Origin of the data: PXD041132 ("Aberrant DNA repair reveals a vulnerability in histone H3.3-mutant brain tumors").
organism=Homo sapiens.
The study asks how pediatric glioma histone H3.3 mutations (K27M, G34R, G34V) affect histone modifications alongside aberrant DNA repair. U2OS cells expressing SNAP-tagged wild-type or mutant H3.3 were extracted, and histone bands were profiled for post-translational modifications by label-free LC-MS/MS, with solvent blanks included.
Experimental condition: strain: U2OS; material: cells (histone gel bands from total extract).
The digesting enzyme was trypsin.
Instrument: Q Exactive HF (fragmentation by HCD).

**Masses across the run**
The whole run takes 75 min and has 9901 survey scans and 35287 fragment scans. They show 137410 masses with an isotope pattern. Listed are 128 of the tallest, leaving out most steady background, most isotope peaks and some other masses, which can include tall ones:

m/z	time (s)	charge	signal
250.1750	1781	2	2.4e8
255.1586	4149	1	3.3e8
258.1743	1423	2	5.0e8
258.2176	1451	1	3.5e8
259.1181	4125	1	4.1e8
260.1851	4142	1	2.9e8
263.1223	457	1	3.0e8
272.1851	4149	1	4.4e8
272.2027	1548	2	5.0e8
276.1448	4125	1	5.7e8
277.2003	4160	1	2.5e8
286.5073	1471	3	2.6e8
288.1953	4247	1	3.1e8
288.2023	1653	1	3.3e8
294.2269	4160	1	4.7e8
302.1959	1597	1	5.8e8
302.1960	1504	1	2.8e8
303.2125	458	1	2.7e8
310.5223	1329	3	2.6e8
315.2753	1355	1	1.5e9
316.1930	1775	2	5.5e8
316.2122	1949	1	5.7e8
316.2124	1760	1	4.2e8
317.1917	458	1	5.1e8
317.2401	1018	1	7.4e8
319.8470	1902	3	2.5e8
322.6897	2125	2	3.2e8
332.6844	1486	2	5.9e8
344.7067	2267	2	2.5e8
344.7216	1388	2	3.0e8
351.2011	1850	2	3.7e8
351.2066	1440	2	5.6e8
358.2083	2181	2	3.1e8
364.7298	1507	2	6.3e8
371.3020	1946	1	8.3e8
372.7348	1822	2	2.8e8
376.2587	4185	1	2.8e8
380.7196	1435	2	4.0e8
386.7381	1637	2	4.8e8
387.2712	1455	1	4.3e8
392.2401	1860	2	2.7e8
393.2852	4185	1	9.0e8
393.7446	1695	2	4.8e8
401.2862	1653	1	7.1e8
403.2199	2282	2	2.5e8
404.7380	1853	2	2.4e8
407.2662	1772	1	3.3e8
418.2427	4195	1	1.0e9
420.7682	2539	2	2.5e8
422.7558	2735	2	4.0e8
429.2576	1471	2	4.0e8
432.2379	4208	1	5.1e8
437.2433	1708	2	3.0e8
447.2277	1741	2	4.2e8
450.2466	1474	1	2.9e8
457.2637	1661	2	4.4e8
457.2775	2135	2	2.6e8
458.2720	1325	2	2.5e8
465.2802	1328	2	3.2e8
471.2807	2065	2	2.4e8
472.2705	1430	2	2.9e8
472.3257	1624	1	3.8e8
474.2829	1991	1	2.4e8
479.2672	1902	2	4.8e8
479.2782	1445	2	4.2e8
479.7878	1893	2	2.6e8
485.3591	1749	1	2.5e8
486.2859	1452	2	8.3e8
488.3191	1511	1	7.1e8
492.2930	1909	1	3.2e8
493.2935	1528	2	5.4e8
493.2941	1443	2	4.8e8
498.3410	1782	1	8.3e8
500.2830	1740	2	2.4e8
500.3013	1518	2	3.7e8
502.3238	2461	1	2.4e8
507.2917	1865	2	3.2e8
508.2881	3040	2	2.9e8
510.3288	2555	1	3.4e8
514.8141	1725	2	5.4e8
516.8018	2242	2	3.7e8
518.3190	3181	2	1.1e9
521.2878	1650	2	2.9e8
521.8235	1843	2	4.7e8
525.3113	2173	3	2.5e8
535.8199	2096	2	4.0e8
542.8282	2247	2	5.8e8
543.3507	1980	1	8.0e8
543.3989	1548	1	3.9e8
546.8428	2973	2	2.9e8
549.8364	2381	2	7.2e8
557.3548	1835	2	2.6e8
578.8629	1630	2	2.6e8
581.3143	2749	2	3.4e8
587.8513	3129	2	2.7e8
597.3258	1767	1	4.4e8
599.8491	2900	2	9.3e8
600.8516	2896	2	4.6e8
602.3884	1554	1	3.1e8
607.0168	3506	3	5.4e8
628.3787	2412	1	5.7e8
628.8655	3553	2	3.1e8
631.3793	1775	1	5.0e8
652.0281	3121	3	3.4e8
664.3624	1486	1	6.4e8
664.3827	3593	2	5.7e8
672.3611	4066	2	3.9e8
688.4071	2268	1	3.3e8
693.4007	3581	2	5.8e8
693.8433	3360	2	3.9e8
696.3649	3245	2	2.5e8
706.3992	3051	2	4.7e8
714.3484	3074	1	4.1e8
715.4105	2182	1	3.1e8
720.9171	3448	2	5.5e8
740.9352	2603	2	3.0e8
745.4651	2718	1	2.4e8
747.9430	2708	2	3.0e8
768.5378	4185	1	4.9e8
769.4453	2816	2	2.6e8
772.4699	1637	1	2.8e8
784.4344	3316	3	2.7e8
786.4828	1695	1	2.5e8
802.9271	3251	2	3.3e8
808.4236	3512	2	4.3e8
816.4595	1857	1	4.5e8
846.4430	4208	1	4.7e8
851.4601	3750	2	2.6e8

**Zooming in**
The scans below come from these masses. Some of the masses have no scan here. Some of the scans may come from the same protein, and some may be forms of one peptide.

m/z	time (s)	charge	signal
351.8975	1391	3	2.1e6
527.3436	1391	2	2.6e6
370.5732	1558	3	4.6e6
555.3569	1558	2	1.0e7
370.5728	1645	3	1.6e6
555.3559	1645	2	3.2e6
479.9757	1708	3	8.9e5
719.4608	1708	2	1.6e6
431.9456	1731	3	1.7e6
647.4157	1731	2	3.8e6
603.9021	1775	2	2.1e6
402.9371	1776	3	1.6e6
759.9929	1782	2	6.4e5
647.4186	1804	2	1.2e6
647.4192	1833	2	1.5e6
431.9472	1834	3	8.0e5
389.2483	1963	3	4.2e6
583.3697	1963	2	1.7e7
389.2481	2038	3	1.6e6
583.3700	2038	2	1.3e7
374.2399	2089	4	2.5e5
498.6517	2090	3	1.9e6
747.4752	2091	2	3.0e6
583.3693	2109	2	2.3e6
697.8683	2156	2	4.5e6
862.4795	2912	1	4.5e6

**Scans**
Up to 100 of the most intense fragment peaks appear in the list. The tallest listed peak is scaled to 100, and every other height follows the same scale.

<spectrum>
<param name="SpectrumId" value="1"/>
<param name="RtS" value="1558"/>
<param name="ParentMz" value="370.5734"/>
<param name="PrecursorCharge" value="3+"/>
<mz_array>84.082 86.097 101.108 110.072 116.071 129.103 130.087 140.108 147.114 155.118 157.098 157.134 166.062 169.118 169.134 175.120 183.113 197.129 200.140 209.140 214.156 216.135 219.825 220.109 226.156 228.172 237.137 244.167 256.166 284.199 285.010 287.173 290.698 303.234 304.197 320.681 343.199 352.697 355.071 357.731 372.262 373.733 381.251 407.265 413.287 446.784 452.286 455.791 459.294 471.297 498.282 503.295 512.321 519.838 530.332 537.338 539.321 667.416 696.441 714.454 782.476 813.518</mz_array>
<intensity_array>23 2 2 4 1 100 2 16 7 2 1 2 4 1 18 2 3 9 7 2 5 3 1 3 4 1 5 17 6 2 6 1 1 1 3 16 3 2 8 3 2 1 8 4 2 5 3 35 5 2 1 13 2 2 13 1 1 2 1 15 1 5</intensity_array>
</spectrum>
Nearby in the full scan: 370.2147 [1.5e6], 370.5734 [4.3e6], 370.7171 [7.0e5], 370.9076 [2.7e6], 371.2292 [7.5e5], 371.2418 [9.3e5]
Marked peaks: y1 at 147.114 | y2 at 244.167 | y3 at 372.262 | y4 at 459.294 | y5 at 530.332 | y6 at 714.454 | y6^2+ at 357.731 | y7 at 813.518 | y7^2+ at 407.265 | y8^2+ at 455.791 | y8^3+ at 304.197 | y9^2+ at 519.838 | b2 at 200.140 | b5^2+ at 290.698 | y1-H2O at 129.103 | y1-NH3 at 130.087 | y2-H2O at 226.156 | y5-H2O at 512.321 | y6-H2O at 696.441 | y8-H2O^2+ at 446.784 | b2-NH3 at 183.113 | int ASK at 287.173 | int K[Propionyl]AS at 343.199 | int PVK[Propionyl] at 381.251 | int PVK[Propionyl]A at 452.286 | int K[Propionyl]ASK at 471.297 | int PVK[Propionyl]AS at 539.321 | int PVK[Propionyl]ASK at 667.416 | immonium K-NH3 at 84.082 | immonium K at 101.108
Interpretation: AKPVK[Propionyl]ASKPK 90%
Protein: Histone H1.0 (H1-0, P07305)

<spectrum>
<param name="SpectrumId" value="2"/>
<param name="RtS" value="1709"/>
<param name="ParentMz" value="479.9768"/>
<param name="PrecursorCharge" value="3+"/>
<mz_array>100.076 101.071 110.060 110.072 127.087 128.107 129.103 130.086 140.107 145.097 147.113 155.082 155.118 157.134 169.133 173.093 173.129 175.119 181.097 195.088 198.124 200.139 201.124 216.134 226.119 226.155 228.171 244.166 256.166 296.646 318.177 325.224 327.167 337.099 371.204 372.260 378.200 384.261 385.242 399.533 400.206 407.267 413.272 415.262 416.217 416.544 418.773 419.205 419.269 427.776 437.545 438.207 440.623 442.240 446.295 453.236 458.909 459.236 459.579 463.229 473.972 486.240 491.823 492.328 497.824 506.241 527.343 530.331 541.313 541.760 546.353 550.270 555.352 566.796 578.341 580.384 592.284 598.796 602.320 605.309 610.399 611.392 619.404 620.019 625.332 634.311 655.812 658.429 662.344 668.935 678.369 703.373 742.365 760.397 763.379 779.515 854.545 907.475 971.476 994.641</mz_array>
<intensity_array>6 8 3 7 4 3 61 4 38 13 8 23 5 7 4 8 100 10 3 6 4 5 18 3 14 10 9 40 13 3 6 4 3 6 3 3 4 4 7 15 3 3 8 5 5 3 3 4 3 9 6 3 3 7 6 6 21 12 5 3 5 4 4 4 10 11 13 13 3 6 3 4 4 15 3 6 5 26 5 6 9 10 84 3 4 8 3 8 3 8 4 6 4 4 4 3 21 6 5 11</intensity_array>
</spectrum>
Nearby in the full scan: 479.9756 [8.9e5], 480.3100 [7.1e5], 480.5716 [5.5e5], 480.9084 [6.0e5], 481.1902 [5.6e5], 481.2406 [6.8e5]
Against scan 1, this peptide measures about 328.21 Da heavier. The peaks in common include scan 1's y1, y2, y3 and y5.
Marked peaks: y1 at 147.113 | y2 at 244.166 | y3 at 372.260 | y5 at 530.331 | y6 at 658.429 | y8 at 854.545 | y8^2+ at 427.776 | y9^2+ at 491.823 | y10^2+ at 527.343 | y11^2+ at 619.404 | y11^3+ at 413.272 | y12^2+ at 668.935 | y12^3+ at 446.295 | b2 at 201.124 | b3 at 385.242 | y1-H2O at 129.103 | y1-NH3 at 130.086 | y2-H2O at 226.155 | y8-H2O^2+ at 418.773 | y11-H2O^2+ at 610.399 | a2 at 173.129 | p-H2O^3+ at 473.972 | int KPV at 325.224 | int K[Propionyl]AK at 384.261 | int PVKASK at 611.392 | y9^2+ M+1 at 492.328
Interpretation: TVK[Propionyl]AKPVKASKPK 90%
Protein: Histone H1.0 (H1-0, P07305)

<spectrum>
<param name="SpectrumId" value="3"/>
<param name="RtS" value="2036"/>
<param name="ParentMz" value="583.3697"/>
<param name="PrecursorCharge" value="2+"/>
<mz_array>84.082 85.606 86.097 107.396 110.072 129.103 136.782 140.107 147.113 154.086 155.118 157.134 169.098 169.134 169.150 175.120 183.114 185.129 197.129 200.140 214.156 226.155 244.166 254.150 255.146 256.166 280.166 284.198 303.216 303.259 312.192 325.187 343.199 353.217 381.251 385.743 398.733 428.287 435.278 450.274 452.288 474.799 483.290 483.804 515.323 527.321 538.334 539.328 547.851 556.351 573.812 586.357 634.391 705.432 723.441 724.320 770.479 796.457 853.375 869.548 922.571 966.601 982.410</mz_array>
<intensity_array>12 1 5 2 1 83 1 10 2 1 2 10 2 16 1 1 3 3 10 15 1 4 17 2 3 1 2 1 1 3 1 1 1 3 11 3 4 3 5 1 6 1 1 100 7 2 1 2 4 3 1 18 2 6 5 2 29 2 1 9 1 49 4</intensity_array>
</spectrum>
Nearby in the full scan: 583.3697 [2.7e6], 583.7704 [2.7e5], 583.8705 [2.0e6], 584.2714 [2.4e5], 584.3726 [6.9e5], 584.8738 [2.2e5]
Against scan 1, the neutral mass is about 56.03 Da heavier. The peaks in common include scan 1's b2, y1 and y2. Shifted by that mass, divided by the ion's charge: that scan's y3 to 428.287, y4 to 515.323, y5 to 586.357, y6 to 770.479, y6^2+ to 385.743.
Marked peaks: y1 at 147.113 | y2 at 244.166 | y3 at 428.287 | y4 at 515.323 | y5 at 586.357 | y6 at 770.479 | y6^2+ at 385.743 | y7 at 869.548 | y7^2+ at 435.278 | y8 at 966.601 | y8^2+ at 483.804 | y9^2+ at 547.851 | b2 at 200.140 | b8 at 922.571 | y1-H2O at 129.103 | y2-H2O at 226.155 | y8-H2O^2+ at 474.799 | b2-NH3 at 183.114 | b3-NH3 at 280.166 | b6-NH3 at 634.391 | int PV-CO at 169.134 | int PV at 197.129 | int K[Propionyl]A at 256.166 | int VK[Propionyl] at 284.198 | int K[Propionyl]AS-H2O at 325.187 | int K[Propionyl]AS at 343.199 | int PVK[Propionyl] at 381.251 | int PVK[Propionyl]A at 452.288 | int K[Propionyl]ASK[Propionyl] at 527.321 | int PVK[Propionyl]ASK[Propionyl] at 723.441 | immonium K-NH3 at 84.082
Interpretation: AKPVK[Propionyl]ASK[Propionyl]PK 90%
Protein: Histone H1.0 (H1-0, P07305)

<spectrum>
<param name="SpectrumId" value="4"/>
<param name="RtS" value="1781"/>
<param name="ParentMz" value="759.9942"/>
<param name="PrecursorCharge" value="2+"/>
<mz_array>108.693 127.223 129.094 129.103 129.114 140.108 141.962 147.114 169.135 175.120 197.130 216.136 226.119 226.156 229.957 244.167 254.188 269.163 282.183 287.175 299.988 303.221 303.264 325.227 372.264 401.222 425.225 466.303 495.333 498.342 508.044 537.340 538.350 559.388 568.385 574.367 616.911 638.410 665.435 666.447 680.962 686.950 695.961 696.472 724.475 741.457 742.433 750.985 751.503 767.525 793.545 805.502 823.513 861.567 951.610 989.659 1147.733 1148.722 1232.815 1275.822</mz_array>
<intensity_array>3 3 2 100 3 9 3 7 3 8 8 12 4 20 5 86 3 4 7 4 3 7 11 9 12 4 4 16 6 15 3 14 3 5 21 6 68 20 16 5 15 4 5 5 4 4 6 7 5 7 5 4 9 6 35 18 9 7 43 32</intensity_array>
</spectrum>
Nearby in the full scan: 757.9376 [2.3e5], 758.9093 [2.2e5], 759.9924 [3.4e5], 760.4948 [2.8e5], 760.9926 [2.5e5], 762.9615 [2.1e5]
Marked peaks: y1 at 147.114 | y2 at 244.167 | y3 at 372.264 | y5 at 568.385 | y6 at 696.472 | y7 at 767.525 | y10 at 1232.815 | y10^2+ at 616.911 | y11^2+ at 680.962 | y12^2+ at 724.475 | b3 at 287.175 | b7 at 823.513 | b8 at 951.610 | b10 at 1147.733 | b10^2+ at 574.367 | b11 at 1275.822 | b11^2+ at 638.410 | b12^2+ at 686.950 | y1-H2O at 129.103 | y2-H2O at 226.156 | b3-H2O at 269.163 | b7-H2O at 805.502 | p-H2O^2+ at 750.985 | int PV-CO at 169.135 | int PV at 197.130 | int SK at 216.136 | int PK[Propionyl]-CO at 254.188 | int PK[Propionyl] at 282.183 | int KPV at 325.227 | int PK[Propionyl]K[Propionyl] at 466.303 | int PK[Propionyl]K[Propionyl]A at 537.340 | int PK[Propionyl]K[Propionyl]AK at 665.435
Interpretation: ASKPK[Propionyl]K[Propionyl]AKPVKPK 85%
Protein: Histone H1.0 (H1-0, P07305)

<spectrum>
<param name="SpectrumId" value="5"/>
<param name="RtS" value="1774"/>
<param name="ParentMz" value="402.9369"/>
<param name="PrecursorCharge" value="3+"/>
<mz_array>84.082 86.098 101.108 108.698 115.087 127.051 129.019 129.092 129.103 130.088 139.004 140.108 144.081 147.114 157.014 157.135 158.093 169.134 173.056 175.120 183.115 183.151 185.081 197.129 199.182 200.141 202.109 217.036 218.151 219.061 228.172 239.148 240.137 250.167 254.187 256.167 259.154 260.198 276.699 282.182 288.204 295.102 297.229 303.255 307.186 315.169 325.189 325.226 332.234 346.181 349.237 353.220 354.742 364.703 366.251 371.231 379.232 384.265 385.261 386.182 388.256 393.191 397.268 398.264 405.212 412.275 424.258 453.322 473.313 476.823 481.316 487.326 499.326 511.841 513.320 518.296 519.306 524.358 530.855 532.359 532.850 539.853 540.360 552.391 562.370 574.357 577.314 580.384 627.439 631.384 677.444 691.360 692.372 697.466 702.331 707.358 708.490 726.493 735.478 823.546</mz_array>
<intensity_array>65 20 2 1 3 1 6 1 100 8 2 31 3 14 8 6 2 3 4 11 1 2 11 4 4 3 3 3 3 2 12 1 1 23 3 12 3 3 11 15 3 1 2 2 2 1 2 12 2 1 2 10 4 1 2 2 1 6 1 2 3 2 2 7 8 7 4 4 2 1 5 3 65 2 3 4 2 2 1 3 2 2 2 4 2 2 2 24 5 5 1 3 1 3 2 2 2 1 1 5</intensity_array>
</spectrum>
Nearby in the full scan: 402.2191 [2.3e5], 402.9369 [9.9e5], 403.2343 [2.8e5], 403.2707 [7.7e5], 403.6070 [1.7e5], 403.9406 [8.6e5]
Marked peaks: y1 at 147.114 | y2 at 218.151 | y4 at 499.326 | y4^2+ at 250.167 | y6 at 726.493 | y7 at 823.546 | y7^2+ at 412.275 | y9^2+ at 511.841 | b2 at 256.167 | b3 at 384.265 | b4 at 481.316 | b5 at 580.384 | b6^2+ at 354.742 | b9^2+ at 530.855 | y1-H2O at 129.103 | y1-NH3 at 130.088 | y2-H2O at 200.141 | b3-H2O at 366.251 | b5-H2O at 562.370 | b5-NH3^2+ at 282.182 | a1 at 157.135 | a2 at 228.172 | a4 at 453.322 | a5 at 552.391 | p-NH3^3+ at 397.268 | int KPV at 325.226 | int PK[Propionyl]A at 353.220 | immonium K-NH3 at 84.082 | immonium K at 101.108
Interpretation: K[Propionyl]AKPVKPK[Propionyl]AK 85%
Protein: Histone H1.0 (H1-0, P07305)

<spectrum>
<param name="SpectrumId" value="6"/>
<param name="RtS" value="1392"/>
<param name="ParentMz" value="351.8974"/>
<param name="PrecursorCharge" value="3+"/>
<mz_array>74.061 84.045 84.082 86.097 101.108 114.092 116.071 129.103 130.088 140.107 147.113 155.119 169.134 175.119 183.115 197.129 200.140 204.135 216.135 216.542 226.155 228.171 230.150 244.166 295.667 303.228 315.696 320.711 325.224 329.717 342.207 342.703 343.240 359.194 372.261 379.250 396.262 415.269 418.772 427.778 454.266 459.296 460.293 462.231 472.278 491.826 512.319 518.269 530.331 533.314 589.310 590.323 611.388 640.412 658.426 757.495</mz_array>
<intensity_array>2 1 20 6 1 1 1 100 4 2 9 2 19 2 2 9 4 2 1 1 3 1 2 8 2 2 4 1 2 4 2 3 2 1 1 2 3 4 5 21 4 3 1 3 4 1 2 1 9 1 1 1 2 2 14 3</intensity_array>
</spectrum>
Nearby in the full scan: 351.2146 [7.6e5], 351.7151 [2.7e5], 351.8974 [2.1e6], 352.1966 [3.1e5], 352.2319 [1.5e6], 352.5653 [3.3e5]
Compared with scan 1, the neutral mass is about 56.03 Da lighter. Recurring here: that scan's b2, y1, y2, y3, y4 and y5. Shifted by that mass, divided by the ion's charge: scan 1's y6 to 658.426, y6^2+ to 329.717, y7 to 757.495, y7^2+ to 379.250, y8^2+ to 427.778.
Marked peaks: y1 at 147.113 | y1^2+ at 74.061 | y2 at 244.166 | y3 at 372.261 | y4 at 459.296 | y4^2+ at 230.150 | y5 at 530.331 | y6 at 658.426 | y6^2+ at 329.717 | y7 at 757.495 | y7^2+ at 379.250 | y8^2+ at 427.778 | y9^2+ at 491.826 | b2 at 200.140 | b4 at 396.262 | y1-H2O at 129.103 | y1-NH3 at 130.088 | y2-H2O at 226.155 | y5-H2O at 512.319 | y6-H2O at 640.412 | y6-H2O^2+ at 320.711 | y8-H2O^2+ at 418.772 | b2-NH3 at 183.115 | int KPV at 325.224 | int KASK at 415.269 | int PVKASK at 611.388 | immonium K-NH3 at 84.082 | immonium K at 101.108
Interpretation: AKPVKASKPK 99%
Protein: Histone H1.0 (H1-0, P07305)

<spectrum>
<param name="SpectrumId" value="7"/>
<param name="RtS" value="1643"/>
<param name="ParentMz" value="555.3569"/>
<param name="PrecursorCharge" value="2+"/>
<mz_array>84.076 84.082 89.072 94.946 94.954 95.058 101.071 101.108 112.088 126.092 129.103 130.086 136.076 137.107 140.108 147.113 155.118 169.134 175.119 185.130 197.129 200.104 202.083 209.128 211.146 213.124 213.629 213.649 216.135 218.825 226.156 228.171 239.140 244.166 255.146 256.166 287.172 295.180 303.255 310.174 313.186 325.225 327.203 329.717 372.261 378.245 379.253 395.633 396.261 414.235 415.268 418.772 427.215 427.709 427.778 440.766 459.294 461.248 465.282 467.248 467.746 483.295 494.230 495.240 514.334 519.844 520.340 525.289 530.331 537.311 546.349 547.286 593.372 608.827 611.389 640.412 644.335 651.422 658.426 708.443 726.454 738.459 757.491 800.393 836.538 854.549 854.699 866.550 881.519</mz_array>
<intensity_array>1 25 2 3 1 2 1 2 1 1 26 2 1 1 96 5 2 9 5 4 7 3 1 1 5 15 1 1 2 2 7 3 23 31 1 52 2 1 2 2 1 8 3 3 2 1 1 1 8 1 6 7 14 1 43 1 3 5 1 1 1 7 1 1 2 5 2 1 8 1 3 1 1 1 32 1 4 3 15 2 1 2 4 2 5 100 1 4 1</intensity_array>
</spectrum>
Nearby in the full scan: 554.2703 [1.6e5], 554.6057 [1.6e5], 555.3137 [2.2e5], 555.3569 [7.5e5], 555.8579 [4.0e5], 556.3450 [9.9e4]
Same neutral mass as scan 1, at another charge. A modification may sit on another residue here, which would move the fragments between the two sites. Shared peaks include scan 1's y1, y2, y3, y4, y5 and y9^2+.
Marked peaks: y1 at 147.113 | y2 at 244.166 | y3 at 372.261 | y4 at 459.294 | y5 at 530.331 | y6 at 658.426 | y6^2+ at 329.717 | y7 at 757.491 | y7^2+ at 379.253 | y8 at 854.549 | y8^2+ at 427.778 | y9^2+ at 519.844 | b2 at 256.166 | b6 at 651.422 | b7 at 738.459 | b8 at 866.550 | y1-H2O at 129.103 | y1-NH3 at 130.086 | y2-H2O at 226.156 | y6-H2O at 640.412 | y8-H2O at 836.538 | y8-H2O^2+ at 418.772 | b2-NH3 at 239.140 | a2 at 228.171 | a3 at 325.225 | p-H2O^2+ at 546.349 | int PV-CO at 169.134 | int PV at 197.129 | int SK at 216.135 | int KAS at 287.172 | int SKP-H2O at 295.180 | int SKP at 313.186 | int PVKA at 396.261 | int KASK at 415.268 | int PVKAS at 483.295 | int PVKASK at 611.389 | immonium K-NH3 at 84.082 | immonium K at 101.108
Interpretation: AK[Propionyl]PVKASKPK 90%
Protein: Histone H1.0 (H1-0, P07305)

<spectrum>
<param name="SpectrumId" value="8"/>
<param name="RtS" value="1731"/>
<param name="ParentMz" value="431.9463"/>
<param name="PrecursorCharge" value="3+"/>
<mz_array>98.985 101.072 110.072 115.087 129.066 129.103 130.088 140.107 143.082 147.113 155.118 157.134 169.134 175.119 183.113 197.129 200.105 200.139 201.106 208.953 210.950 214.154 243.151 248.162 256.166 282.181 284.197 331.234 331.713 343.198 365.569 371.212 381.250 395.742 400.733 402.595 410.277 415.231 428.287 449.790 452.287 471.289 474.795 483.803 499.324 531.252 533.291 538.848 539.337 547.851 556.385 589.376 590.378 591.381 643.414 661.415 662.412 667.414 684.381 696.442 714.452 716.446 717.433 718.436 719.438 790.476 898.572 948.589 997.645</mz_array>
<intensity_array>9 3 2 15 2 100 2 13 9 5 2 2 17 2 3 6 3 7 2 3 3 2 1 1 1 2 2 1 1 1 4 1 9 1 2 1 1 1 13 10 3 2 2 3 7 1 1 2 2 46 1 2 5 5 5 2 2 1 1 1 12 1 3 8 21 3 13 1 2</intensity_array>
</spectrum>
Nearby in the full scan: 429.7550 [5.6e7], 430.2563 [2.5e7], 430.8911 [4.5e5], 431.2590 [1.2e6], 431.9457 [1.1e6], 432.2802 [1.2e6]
Against scan 3, this peptide measures about 128.09 Da heavier. The peaks in common include that scan's b2 and y1. Shifted by that mass, divided by the ion's charge: scan 3's y3 to 556.385 (y4 here), y4 to 643.414 (y5 here), y5 to 714.452 (y6 here), y6 to 898.572 (y7 here), y6^2+ to 449.790 (y7^2+ here).
Marked peaks: y1 at 147.113 | y2 at 331.234 | y3 at 428.287 | y4 at 556.385 | y5 at 643.414 | y6 at 714.452 | y7 at 898.572 | y7^2+ at 449.790 | y8 at 997.645 | y8^2+ at 499.324 | y9^2+ at 547.851 | y9^3+ at 365.569 | b2 at 200.139 | y1-H2O at 129.103 | y1-NH3 at 130.088 | y3-H2O at 410.277 | y6-H2O at 696.442 | y9-H2O^2+ at 538.848 | y9-NH3^2+ at 539.337 | b2-NH3 at 183.113 | b5-NH3^2+ at 282.181 | int K[Propionyl]AS at 343.198 | int PVK[Propionyl] at 381.250 | int PVK[Propionyl]A at 452.287 | int K[Propionyl]ASK at 471.289 | int PVK[Propionyl]ASK at 667.414
Interpretation: AKPVK[Propionyl]ASKPK[Propionyl]K 90%
Protein: Histone H1.0 (H1-0, P07305)

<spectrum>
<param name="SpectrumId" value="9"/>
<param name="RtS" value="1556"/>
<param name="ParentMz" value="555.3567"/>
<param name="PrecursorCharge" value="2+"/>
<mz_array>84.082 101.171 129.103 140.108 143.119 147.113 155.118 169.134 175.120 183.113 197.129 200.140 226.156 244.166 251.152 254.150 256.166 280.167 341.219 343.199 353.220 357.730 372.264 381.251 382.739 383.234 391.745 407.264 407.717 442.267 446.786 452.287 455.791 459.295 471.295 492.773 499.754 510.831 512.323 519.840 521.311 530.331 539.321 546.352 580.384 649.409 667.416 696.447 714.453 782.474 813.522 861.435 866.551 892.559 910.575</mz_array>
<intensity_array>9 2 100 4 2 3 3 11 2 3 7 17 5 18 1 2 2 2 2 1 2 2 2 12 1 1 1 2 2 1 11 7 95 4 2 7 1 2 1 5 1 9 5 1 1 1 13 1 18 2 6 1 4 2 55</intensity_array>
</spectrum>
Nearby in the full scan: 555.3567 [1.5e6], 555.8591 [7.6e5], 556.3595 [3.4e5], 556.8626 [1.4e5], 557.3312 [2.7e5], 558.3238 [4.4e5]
The same precursor as scan 7. A modification may sit on another residue here, which would move the fragments between the two sites. Shared peaks include that scan's b8, y1, y2, y3, y4, y5 and y9^2+.
Marked peaks: y1 at 147.113 | y2 at 244.166 | y3 at 372.264 | y4 at 459.295 | y5 at 530.331 | y6 at 714.453 | y6^2+ at 357.730 | y7 at 813.522 | y7^2+ at 407.264 | y8 at 910.575 | y8^2+ at 455.791 | y9^2+ at 519.840 | b2 at 200.140 | b5 at 580.384 | b8 at 866.551 | y1-H2O at 129.103 | y2-H2O at 226.156 | y4-NH3 at 442.267 | y5-H2O at 512.323 | y6-H2O at 696.447 | y8-H2O at 892.559 | y8-H2O^2+ at 446.786 | y9-H2O^2+ at 510.831 | b2-NH3 at 183.113 | b3-NH3 at 280.167 | p-H2O^2+ at 546.352 | int PV-CO at 169.134 | int PV at 197.129 | int K[Propionyl]A at 256.166 | int K[Propionyl]AS at 343.199 | int PVK[Propionyl] at 381.251 | int PVK[Propionyl]A at 452.287 | int K[Propionyl]ASK at 471.295 | int PVK[Propionyl]AS at 539.321 | int PVK[Propionyl]ASK at 667.416 | immonium K-NH3 at 84.082
Interpretation: AKPVK[Propionyl]ASKPK 90%
Protein: Histone H1.0 (H1-0, P07305)

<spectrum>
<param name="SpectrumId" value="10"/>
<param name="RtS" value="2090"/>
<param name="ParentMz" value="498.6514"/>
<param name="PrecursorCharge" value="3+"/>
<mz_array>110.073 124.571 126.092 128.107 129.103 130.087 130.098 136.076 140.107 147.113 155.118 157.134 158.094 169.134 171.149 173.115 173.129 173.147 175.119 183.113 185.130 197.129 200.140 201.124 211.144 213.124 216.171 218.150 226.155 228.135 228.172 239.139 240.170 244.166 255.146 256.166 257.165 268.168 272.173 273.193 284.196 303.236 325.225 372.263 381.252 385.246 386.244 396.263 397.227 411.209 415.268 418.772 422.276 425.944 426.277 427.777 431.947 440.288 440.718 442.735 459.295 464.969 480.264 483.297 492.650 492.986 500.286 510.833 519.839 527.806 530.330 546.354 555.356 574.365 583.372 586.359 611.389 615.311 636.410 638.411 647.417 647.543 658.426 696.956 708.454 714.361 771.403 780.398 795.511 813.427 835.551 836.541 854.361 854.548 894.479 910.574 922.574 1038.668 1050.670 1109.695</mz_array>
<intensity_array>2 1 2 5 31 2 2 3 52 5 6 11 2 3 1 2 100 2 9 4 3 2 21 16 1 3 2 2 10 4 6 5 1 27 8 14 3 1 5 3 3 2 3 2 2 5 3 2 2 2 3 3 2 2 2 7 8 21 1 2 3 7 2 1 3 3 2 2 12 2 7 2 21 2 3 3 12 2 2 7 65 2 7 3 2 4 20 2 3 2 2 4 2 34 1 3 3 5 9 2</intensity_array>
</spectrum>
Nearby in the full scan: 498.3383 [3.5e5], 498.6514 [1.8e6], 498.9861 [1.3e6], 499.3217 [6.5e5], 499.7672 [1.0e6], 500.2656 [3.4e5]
Against scan 2, the neutral mass is about 56.02 Da heavier. Recurring here: that scan's b3, y1, y2, y3, y5, y6, y8 and y8^2+. Moved by the same mass, divided by the ion's charge: scan 2's y9^2+ to 519.839, y10^2+ to 555.356, y11^2+ to 647.417, y11^3+ to 431.947, y12^2+ to 696.956.
Marked peaks: y1 at 147.113 | y2 at 244.166 | y3 at 372.263 | y4 at 459.295 | y5 at 530.330 | y6 at 658.426 | y8 at 854.548 | y8^2+ at 427.777 | y9 at 1038.668 | y9^2+ at 519.839 | y10 at 1109.695 | y10^2+ at 555.356 | y11^2+ at 647.417 | y11^3+ at 431.947 | y12^2+ at 696.956 | y12^3+ at 464.969 | b2 at 201.124 | b3 at 385.246 | b7^2+ at 418.772 | y1-H2O at 129.103 | y1-NH3 at 130.087 | y2-H2O at 226.155 | y8-H2O at 836.541 | y9-H2O^2+ at 510.833 | y10-H2O^2+ at 546.354 | y11-H2O^2+ at 638.411 | b2-H2O at 183.113 | a2 at 173.129 | p-H2O^3+ at 492.650 | int PV-CO at 169.134 | int PV at 197.129 | int KA at 200.140 | int VK at 228.172 | int K[Propionyl]A at 256.166 | int VK[Propionyl] at 284.196 | int PVK at 325.225 | int K[Propionyl]PV at 381.252 | int VKAS at 386.244 | int PVKA at 396.263 | int KASK at 415.268 | int K[Propionyl]AK[Propionyl] at 440.288 | int PVKAS at 483.297 | int PVKASK at 611.389 | p-H2O^3+ M+1 at 492.986
Interpretation: TVK[Propionyl]AK[Propionyl]PVKASKPK 90%
Protein: Histone H1.0 (H1-0, P07305)

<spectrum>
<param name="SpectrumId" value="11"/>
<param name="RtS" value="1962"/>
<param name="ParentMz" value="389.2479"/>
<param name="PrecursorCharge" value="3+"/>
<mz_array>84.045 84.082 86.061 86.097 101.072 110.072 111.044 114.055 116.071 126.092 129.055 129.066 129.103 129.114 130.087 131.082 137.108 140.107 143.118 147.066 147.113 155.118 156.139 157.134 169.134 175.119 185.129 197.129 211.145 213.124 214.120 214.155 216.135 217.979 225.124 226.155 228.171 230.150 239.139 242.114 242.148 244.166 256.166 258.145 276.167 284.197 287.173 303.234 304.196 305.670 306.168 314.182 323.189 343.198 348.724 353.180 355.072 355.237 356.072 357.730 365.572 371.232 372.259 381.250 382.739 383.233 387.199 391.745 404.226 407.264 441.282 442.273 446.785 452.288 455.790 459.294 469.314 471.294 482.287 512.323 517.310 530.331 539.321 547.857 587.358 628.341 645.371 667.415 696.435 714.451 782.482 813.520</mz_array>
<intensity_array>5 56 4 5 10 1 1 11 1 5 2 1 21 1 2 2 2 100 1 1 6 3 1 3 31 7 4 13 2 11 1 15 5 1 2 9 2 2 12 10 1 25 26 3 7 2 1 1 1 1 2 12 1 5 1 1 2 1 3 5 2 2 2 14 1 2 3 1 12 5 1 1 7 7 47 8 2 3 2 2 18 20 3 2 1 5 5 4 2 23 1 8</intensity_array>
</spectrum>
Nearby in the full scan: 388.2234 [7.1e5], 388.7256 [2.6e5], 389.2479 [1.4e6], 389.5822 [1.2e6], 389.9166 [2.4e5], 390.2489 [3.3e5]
The same neutral mass as scan 3, at another charge. A modification may sit on another residue here, which would move the fragments between the two sites. The peaks in common include scan 3's y1, y2 and y9^2+.
Marked peaks: y1 at 147.113 | y2 at 244.166 | y3 at 372.259 | y4 at 459.294 | y4^2+ at 230.150 | y5 at 530.331 | y6 at 714.451 | y6^2+ at 357.730 | y7 at 813.520 | y7^2+ at 407.264 | y8^2+ at 455.790 | y8^3+ at 304.196 | y9^2+ at 547.857 | y9^3+ at 365.572 | b2 at 256.166 | b4 at 452.288 | y1-H2O at 129.103 | y1-NH3 at 130.087 | y2-H2O at 226.155 | y3-NH3 at 355.237 | y4-H2O at 441.282 | y5-H2O at 512.323 | y6-H2O at 696.435 | y6-H2O^2+ at 348.724 | y8-H2O^2+ at 446.785 | b2-NH3 at 239.139 | a2 at 228.171 | int ASK at 287.173 | int K[Propionyl]AS at 343.198 | int K[Propionyl]PV at 381.250 | int K[Propionyl]ASK at 471.294 | int PVK[Propionyl]AS at 539.321 | int PVK[Propionyl]ASK at 667.415 | immonium K-NH3 at 84.082
Interpretation: AK[Propionyl]PVK[Propionyl]ASKPK 90%
Protein: Histone H1.0 (H1-0, P07305)

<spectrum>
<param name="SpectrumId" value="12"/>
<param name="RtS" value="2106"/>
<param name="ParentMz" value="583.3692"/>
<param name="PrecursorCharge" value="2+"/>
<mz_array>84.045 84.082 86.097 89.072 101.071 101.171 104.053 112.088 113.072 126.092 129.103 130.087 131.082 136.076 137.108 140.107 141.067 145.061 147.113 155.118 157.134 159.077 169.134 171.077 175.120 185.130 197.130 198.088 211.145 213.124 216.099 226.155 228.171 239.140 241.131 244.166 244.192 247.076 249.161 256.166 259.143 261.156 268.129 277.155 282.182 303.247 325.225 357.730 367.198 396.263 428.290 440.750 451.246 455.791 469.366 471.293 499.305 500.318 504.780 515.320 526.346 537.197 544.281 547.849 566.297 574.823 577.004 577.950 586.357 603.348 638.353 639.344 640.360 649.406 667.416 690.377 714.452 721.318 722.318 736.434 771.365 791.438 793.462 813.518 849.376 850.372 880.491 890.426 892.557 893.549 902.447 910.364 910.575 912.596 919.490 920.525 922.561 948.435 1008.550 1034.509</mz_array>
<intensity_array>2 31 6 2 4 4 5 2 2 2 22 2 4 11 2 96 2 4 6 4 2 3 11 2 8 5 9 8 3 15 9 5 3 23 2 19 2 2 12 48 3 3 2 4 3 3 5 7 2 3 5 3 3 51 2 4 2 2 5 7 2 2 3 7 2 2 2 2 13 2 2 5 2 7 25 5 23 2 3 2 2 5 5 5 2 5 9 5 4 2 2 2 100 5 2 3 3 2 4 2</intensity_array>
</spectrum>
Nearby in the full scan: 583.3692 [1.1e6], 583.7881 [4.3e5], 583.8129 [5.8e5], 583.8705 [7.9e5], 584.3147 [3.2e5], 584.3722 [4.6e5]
The same precursor as scan 3. A modification may sit on another residue here, which would move the fragments between the two sites. Shared peaks include that scan's y1, y2, y3, y4, y5 and y9^2+.
Marked peaks: y1 at 147.113 | y2 at 244.166 | y3 at 428.290 | y4 at 515.320 | y5 at 586.357 | y6 at 714.452 | y6^2+ at 357.730 | y7 at 813.518 | y8 at 910.575 | y8^2+ at 455.791 | y9^2+ at 547.849 | b2 at 256.166 | y1-H2O at 129.103 | y1-NH3 at 130.087 | y2-H2O at 226.155 | y8-H2O at 892.557 | y8-NH3 at 893.549 | b2-NH3 at 239.140 | b5-NH3^2+ at 282.182 | a2 at 228.171 | a3 at 325.225 | int AS-CO at 131.082 | int AS-H2O at 141.067 | int AS at 159.077 | int PV-CO at 169.134 | int PV at 197.130 | int PVKA at 396.263 | int KASK[Propionyl] at 471.293 | int PVKASK[Propionyl] at 667.416 | immonium K-NH3 at 84.082
Interpretation: AK[Propionyl]PVKASK[Propionyl]PK 90%
Protein: Histone H1.0 (H1-0, P07305)

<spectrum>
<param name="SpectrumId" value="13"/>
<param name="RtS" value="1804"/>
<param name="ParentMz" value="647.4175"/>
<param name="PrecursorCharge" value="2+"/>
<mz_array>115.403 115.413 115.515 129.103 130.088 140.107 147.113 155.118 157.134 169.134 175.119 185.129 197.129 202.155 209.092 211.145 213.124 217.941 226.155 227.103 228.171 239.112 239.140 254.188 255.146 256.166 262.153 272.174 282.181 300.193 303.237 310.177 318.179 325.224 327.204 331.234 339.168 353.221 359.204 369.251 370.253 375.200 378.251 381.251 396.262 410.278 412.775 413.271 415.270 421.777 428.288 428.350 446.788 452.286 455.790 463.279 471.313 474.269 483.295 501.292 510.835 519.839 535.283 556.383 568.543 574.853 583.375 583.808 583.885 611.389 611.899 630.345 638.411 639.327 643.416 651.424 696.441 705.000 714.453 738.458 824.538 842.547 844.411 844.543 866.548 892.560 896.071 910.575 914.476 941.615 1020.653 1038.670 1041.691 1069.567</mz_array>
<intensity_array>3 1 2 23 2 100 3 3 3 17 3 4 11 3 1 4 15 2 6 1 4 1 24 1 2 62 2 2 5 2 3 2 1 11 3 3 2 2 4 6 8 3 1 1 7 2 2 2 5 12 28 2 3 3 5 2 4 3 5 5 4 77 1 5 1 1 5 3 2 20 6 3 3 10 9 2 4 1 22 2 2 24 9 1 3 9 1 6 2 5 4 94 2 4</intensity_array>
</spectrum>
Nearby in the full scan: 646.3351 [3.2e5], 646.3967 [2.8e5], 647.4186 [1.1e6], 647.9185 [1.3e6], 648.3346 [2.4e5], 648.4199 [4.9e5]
The same neutral mass as scan 8, in a different charge state. A modification may sit on another residue here, which would move the fragments between the two sites. The peaks in common include scan 8's y1, y2, y3, y4, y5 and y6.
Marked peaks: y1 at 147.113 | y2 at 331.234 | y3 at 428.288 | y4 at 556.383 | y5 at 643.416 | y6 at 714.453 | y7 at 842.547 | y7^2+ at 421.777 | y8 at 941.615 | y8^2+ at 471.313 | y9 at 1038.670 | y9^2+ at 519.839 | y10^2+ at 611.899 | b2 at 256.166 | b3 at 353.221 | b4 at 452.286 | b6 at 651.424 | b7 at 738.458 | b8 at 866.548 | y1-H2O at 129.103 | y1-NH3 at 130.088 | y3-H2O at 410.278 | y6-H2O at 696.441 | y7-H2O at 824.538 | y7-H2O^2+ at 412.775 | y9-H2O at 1020.653 | y9-H2O^2+ at 510.835 | b2-NH3 at 239.140 | b5-NH3^2+ at 282.181 | a2 at 228.171 | a3 at 325.224 | p-H2O^2+ at 638.411 | int PV-CO at 169.134 | int PV at 197.129 | int KP at 226.155 | int K[Propionyl]PV at 381.251 | int PVKA at 396.262 | int KASK at 415.270 | int PVKAS at 483.295 | int PVKASK at 611.389
Interpretation: AK[Propionyl]PVKASKPK[Propionyl]K 90%
Protein: Histone H1.0 (H1-0, P07305)

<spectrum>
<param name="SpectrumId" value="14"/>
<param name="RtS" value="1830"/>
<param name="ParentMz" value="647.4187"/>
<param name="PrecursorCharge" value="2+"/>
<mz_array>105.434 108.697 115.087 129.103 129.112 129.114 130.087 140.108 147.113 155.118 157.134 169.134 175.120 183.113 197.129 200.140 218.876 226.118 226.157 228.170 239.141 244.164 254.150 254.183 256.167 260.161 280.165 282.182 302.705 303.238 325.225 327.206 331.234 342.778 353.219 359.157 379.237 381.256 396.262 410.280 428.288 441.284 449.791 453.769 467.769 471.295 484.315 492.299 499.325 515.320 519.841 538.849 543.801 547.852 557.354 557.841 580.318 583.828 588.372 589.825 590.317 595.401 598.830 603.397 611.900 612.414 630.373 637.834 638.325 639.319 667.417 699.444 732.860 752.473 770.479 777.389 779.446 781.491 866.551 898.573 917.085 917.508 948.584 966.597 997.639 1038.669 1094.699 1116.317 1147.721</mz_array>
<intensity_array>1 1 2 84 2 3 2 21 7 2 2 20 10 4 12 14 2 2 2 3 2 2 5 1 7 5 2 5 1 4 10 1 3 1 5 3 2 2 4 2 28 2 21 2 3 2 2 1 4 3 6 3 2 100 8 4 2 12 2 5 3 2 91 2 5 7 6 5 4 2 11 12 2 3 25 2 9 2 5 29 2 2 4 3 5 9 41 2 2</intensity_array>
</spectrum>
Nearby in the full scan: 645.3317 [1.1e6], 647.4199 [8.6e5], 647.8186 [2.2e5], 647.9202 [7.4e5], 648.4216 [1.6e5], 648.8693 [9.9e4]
The same precursor as scan 13 and at about the same time. A modification may sit on another residue here, which would move the fragments between the two sites. The peaks in common include scan 13's b8, y1, y2, y3 and y10^2+.
Marked peaks: y1 at 147.113 | y2 at 331.234 | y3 at 428.288 | y4 at 612.414 | y5 at 699.444 | y6 at 770.479 | y7 at 898.573 | y7^2+ at 449.791 | y8 at 997.639 | y8^2+ at 499.325 | y9 at 1094.699 | y9^2+ at 547.852 | y10^2+ at 611.900 | b2 at 200.140 | b4 at 396.262 | b6 at 595.401 | b8 at 866.551 | b10 at 1147.721 | y1-H2O at 129.103 | y1-NH3 at 130.087 | y3-H2O at 410.280 | y6-H2O at 752.473 | y9-H2O^2+ at 538.849 | b2-NH3 at 183.113 | b3-NH3 at 280.165 | b4-NH3 at 379.237 | int PV-CO at 169.134 | int PV at 197.129 | int KP at 226.157 | int VK at 228.170 | int K[Propionyl]P at 282.182 | int KPV at 325.225 | int KASK[Propionyl] at 471.295 | int PVKASK[Propionyl] at 667.417
Interpretation: AKPVKASK[Propionyl]PK[Propionyl]K 90%
Protein: Histone H1.0 (H1-0, P07305)

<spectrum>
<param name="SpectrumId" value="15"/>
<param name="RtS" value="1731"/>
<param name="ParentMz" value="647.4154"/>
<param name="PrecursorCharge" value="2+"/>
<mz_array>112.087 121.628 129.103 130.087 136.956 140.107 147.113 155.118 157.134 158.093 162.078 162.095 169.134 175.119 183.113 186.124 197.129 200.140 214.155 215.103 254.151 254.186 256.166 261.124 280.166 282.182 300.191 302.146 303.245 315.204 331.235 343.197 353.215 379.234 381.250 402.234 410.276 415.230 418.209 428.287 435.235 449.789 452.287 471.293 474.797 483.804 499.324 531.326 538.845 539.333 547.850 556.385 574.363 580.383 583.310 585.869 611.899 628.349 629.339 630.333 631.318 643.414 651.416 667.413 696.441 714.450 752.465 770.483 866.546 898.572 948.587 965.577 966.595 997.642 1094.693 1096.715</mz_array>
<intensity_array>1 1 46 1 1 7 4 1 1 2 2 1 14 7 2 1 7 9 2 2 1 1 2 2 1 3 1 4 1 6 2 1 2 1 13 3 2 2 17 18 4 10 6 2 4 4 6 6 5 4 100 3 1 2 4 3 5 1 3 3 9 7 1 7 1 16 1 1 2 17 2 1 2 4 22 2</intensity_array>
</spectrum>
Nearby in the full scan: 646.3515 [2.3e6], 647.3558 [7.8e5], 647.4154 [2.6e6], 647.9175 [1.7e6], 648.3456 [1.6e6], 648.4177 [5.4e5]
Same neutral mass as scan 8, at another charge and at about the same time. Recurring here: that scan's y4, y5, y6, y7, y7^2+, y8, y8^2+ and y9^2+.
Marked peaks: y1 at 147.113 | y2 at 331.235 | y3 at 428.287 | y4 at 556.385 | y5 at 643.414 | y6 at 714.450 | y7 at 898.572 | y7^2+ at 449.789 | y8 at 997.642 | y8^2+ at 499.324 | y9 at 1094.693 | y9^2+ at 547.850 | y10^2+ at 611.899 | b2 at 200.140 | b5 at 580.383 | b6 at 651.416 | b8 at 866.546 | b10^2+ at 574.363 | y1-H2O at 129.103 | y1-NH3 at 130.087 | y3-H2O at 410.276 | y6-H2O at 696.441 | y9-H2O^2+ at 538.845 | y9-NH3^2+ at 539.333 | b2-NH3 at 183.113 | b3-NH3 at 280.166 | b4-NH3 at 379.234 | b5-NH3^2+ at 282.182 | int PV-CO at 169.134 | int PV at 197.129 | int K[Propionyl]A at 256.166 | int K[Propionyl]AS at 343.197 | int PVK[Propionyl] at 381.250 | int PVK[Propionyl]A at 452.287 | int K[Propionyl]ASK at 471.293 | int PVK[Propionyl]ASK at 667.413
Interpretation: AKPVK[Propionyl]ASKPK[Propionyl]K 90%
Protein: Histone H1.0 (H1-0, P07305)

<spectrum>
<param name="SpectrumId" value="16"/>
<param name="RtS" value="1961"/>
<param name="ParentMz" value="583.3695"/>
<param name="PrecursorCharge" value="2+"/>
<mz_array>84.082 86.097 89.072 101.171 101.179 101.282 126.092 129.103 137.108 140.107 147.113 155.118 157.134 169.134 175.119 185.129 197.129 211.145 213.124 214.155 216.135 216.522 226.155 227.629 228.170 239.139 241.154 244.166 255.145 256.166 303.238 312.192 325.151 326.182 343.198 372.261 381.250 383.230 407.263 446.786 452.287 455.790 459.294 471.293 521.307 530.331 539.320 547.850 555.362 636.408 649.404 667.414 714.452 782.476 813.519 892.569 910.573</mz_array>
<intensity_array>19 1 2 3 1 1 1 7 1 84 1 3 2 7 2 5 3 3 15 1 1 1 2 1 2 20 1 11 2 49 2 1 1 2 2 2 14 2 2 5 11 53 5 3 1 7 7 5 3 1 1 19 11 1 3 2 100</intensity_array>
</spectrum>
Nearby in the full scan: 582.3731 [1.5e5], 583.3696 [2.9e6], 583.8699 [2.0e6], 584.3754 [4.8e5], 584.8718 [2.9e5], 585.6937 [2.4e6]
The same precursor as scan 3. A modification may sit on another residue here, which would move the fragments between the two sites. The peaks in common include that scan's y1, y2 and y9^2+.
Marked peaks: y1 at 147.113 | y2 at 244.166 | y3 at 372.261 | y4 at 459.294 | y5 at 530.331 | y6 at 714.452 | y7 at 813.519 | y7^2+ at 407.263 | y8 at 910.573 | y8^2+ at 455.790 | y9^2+ at 547.850 | b2 at 256.166 | b4 at 452.287 | b5 at 636.408 | y1-H2O at 129.103 | y2-H2O at 226.155 | y8-H2O at 892.569 | y8-H2O^2+ at 446.786 | b2-NH3 at 239.139 | a2 at 228.170 | int PV-CO at 169.134 | int PV at 197.129 | int SK at 216.135 | int K[Propionyl]AS at 343.198 | int K[Propionyl]PV at 381.250 | int K[Propionyl]ASK at 471.293 | int PVK[Propionyl]AS at 539.320 | int PVK[Propionyl]ASK at 667.414 | immonium K-NH3 at 84.082
Interpretation: AK[Propionyl]PVK[Propionyl]ASKPK 90%
Protein: Histone H1.0 (H1-0, P07305)

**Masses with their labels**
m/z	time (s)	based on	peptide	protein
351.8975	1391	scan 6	AKPVKASKPK	H1-0
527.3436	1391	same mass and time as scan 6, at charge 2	AKPVKASKPK	H1-0
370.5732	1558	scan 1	AKPVK[Propionyl]ASKPK	H1-0
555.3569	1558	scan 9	AKPVK[Propionyl]ASKPK	H1-0
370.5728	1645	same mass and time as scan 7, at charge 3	AK[Propionyl]PVKASKPK	H1-0
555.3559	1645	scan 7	AK[Propionyl]PVKASKPK	H1-0
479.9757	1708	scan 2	TVK[Propionyl]AKPVKASKPK	H1-0
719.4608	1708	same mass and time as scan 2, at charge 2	TVK[Propionyl]AKPVKASKPK	H1-0
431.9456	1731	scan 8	AKPVK[Propionyl]ASKPK[Propionyl]K	H1-0
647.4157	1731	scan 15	AKPVK[Propionyl]ASKPK[Propionyl]K	H1-0
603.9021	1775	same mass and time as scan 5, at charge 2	K[Propionyl]AKPVKPK[Propionyl]AK	H1-0
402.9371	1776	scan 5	K[Propionyl]AKPVKPK[Propionyl]AK	H1-0
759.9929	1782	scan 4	ASKPK[Propionyl]K[Propionyl]AKPVKPK	H1-0
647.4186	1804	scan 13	AK[Propionyl]PVKASKPK[Propionyl]K	H1-0
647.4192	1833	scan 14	AKPVKASK[Propionyl]PK[Propionyl]K	H1-0
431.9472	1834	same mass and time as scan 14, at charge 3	AKPVKASK[Propionyl]PK[Propionyl]K	H1-0
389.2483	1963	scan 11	AK[Propionyl]PVK[Propionyl]ASKPK	H1-0
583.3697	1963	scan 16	AK[Propionyl]PVK[Propionyl]ASKPK	H1-0
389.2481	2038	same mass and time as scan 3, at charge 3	AKPVK[Propionyl]ASK[Propionyl]PK	H1-0
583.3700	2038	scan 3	AKPVK[Propionyl]ASK[Propionyl]PK	H1-0
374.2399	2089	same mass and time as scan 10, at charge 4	TVK[Propionyl]AK[Propionyl]PVKASKPK	H1-0
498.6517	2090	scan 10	TVK[Propionyl]AK[Propionyl]PVKASKPK	H1-0
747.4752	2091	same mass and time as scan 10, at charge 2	TVK[Propionyl]AK[Propionyl]PVKASKPK	H1-0
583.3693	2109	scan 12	AK[Propionyl]PVKASK[Propionyl]PK	H1-0
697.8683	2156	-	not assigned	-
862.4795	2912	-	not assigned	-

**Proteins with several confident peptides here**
- Scans 1, 2, 3, 4, 5, 6, 7, 8, 9, 10, 11, 12, 13, 14, 15 and 16: 5 peptides of Histone H1.0 (H1-0, P07305). These scans cover residues 162-184 of its 194 residues.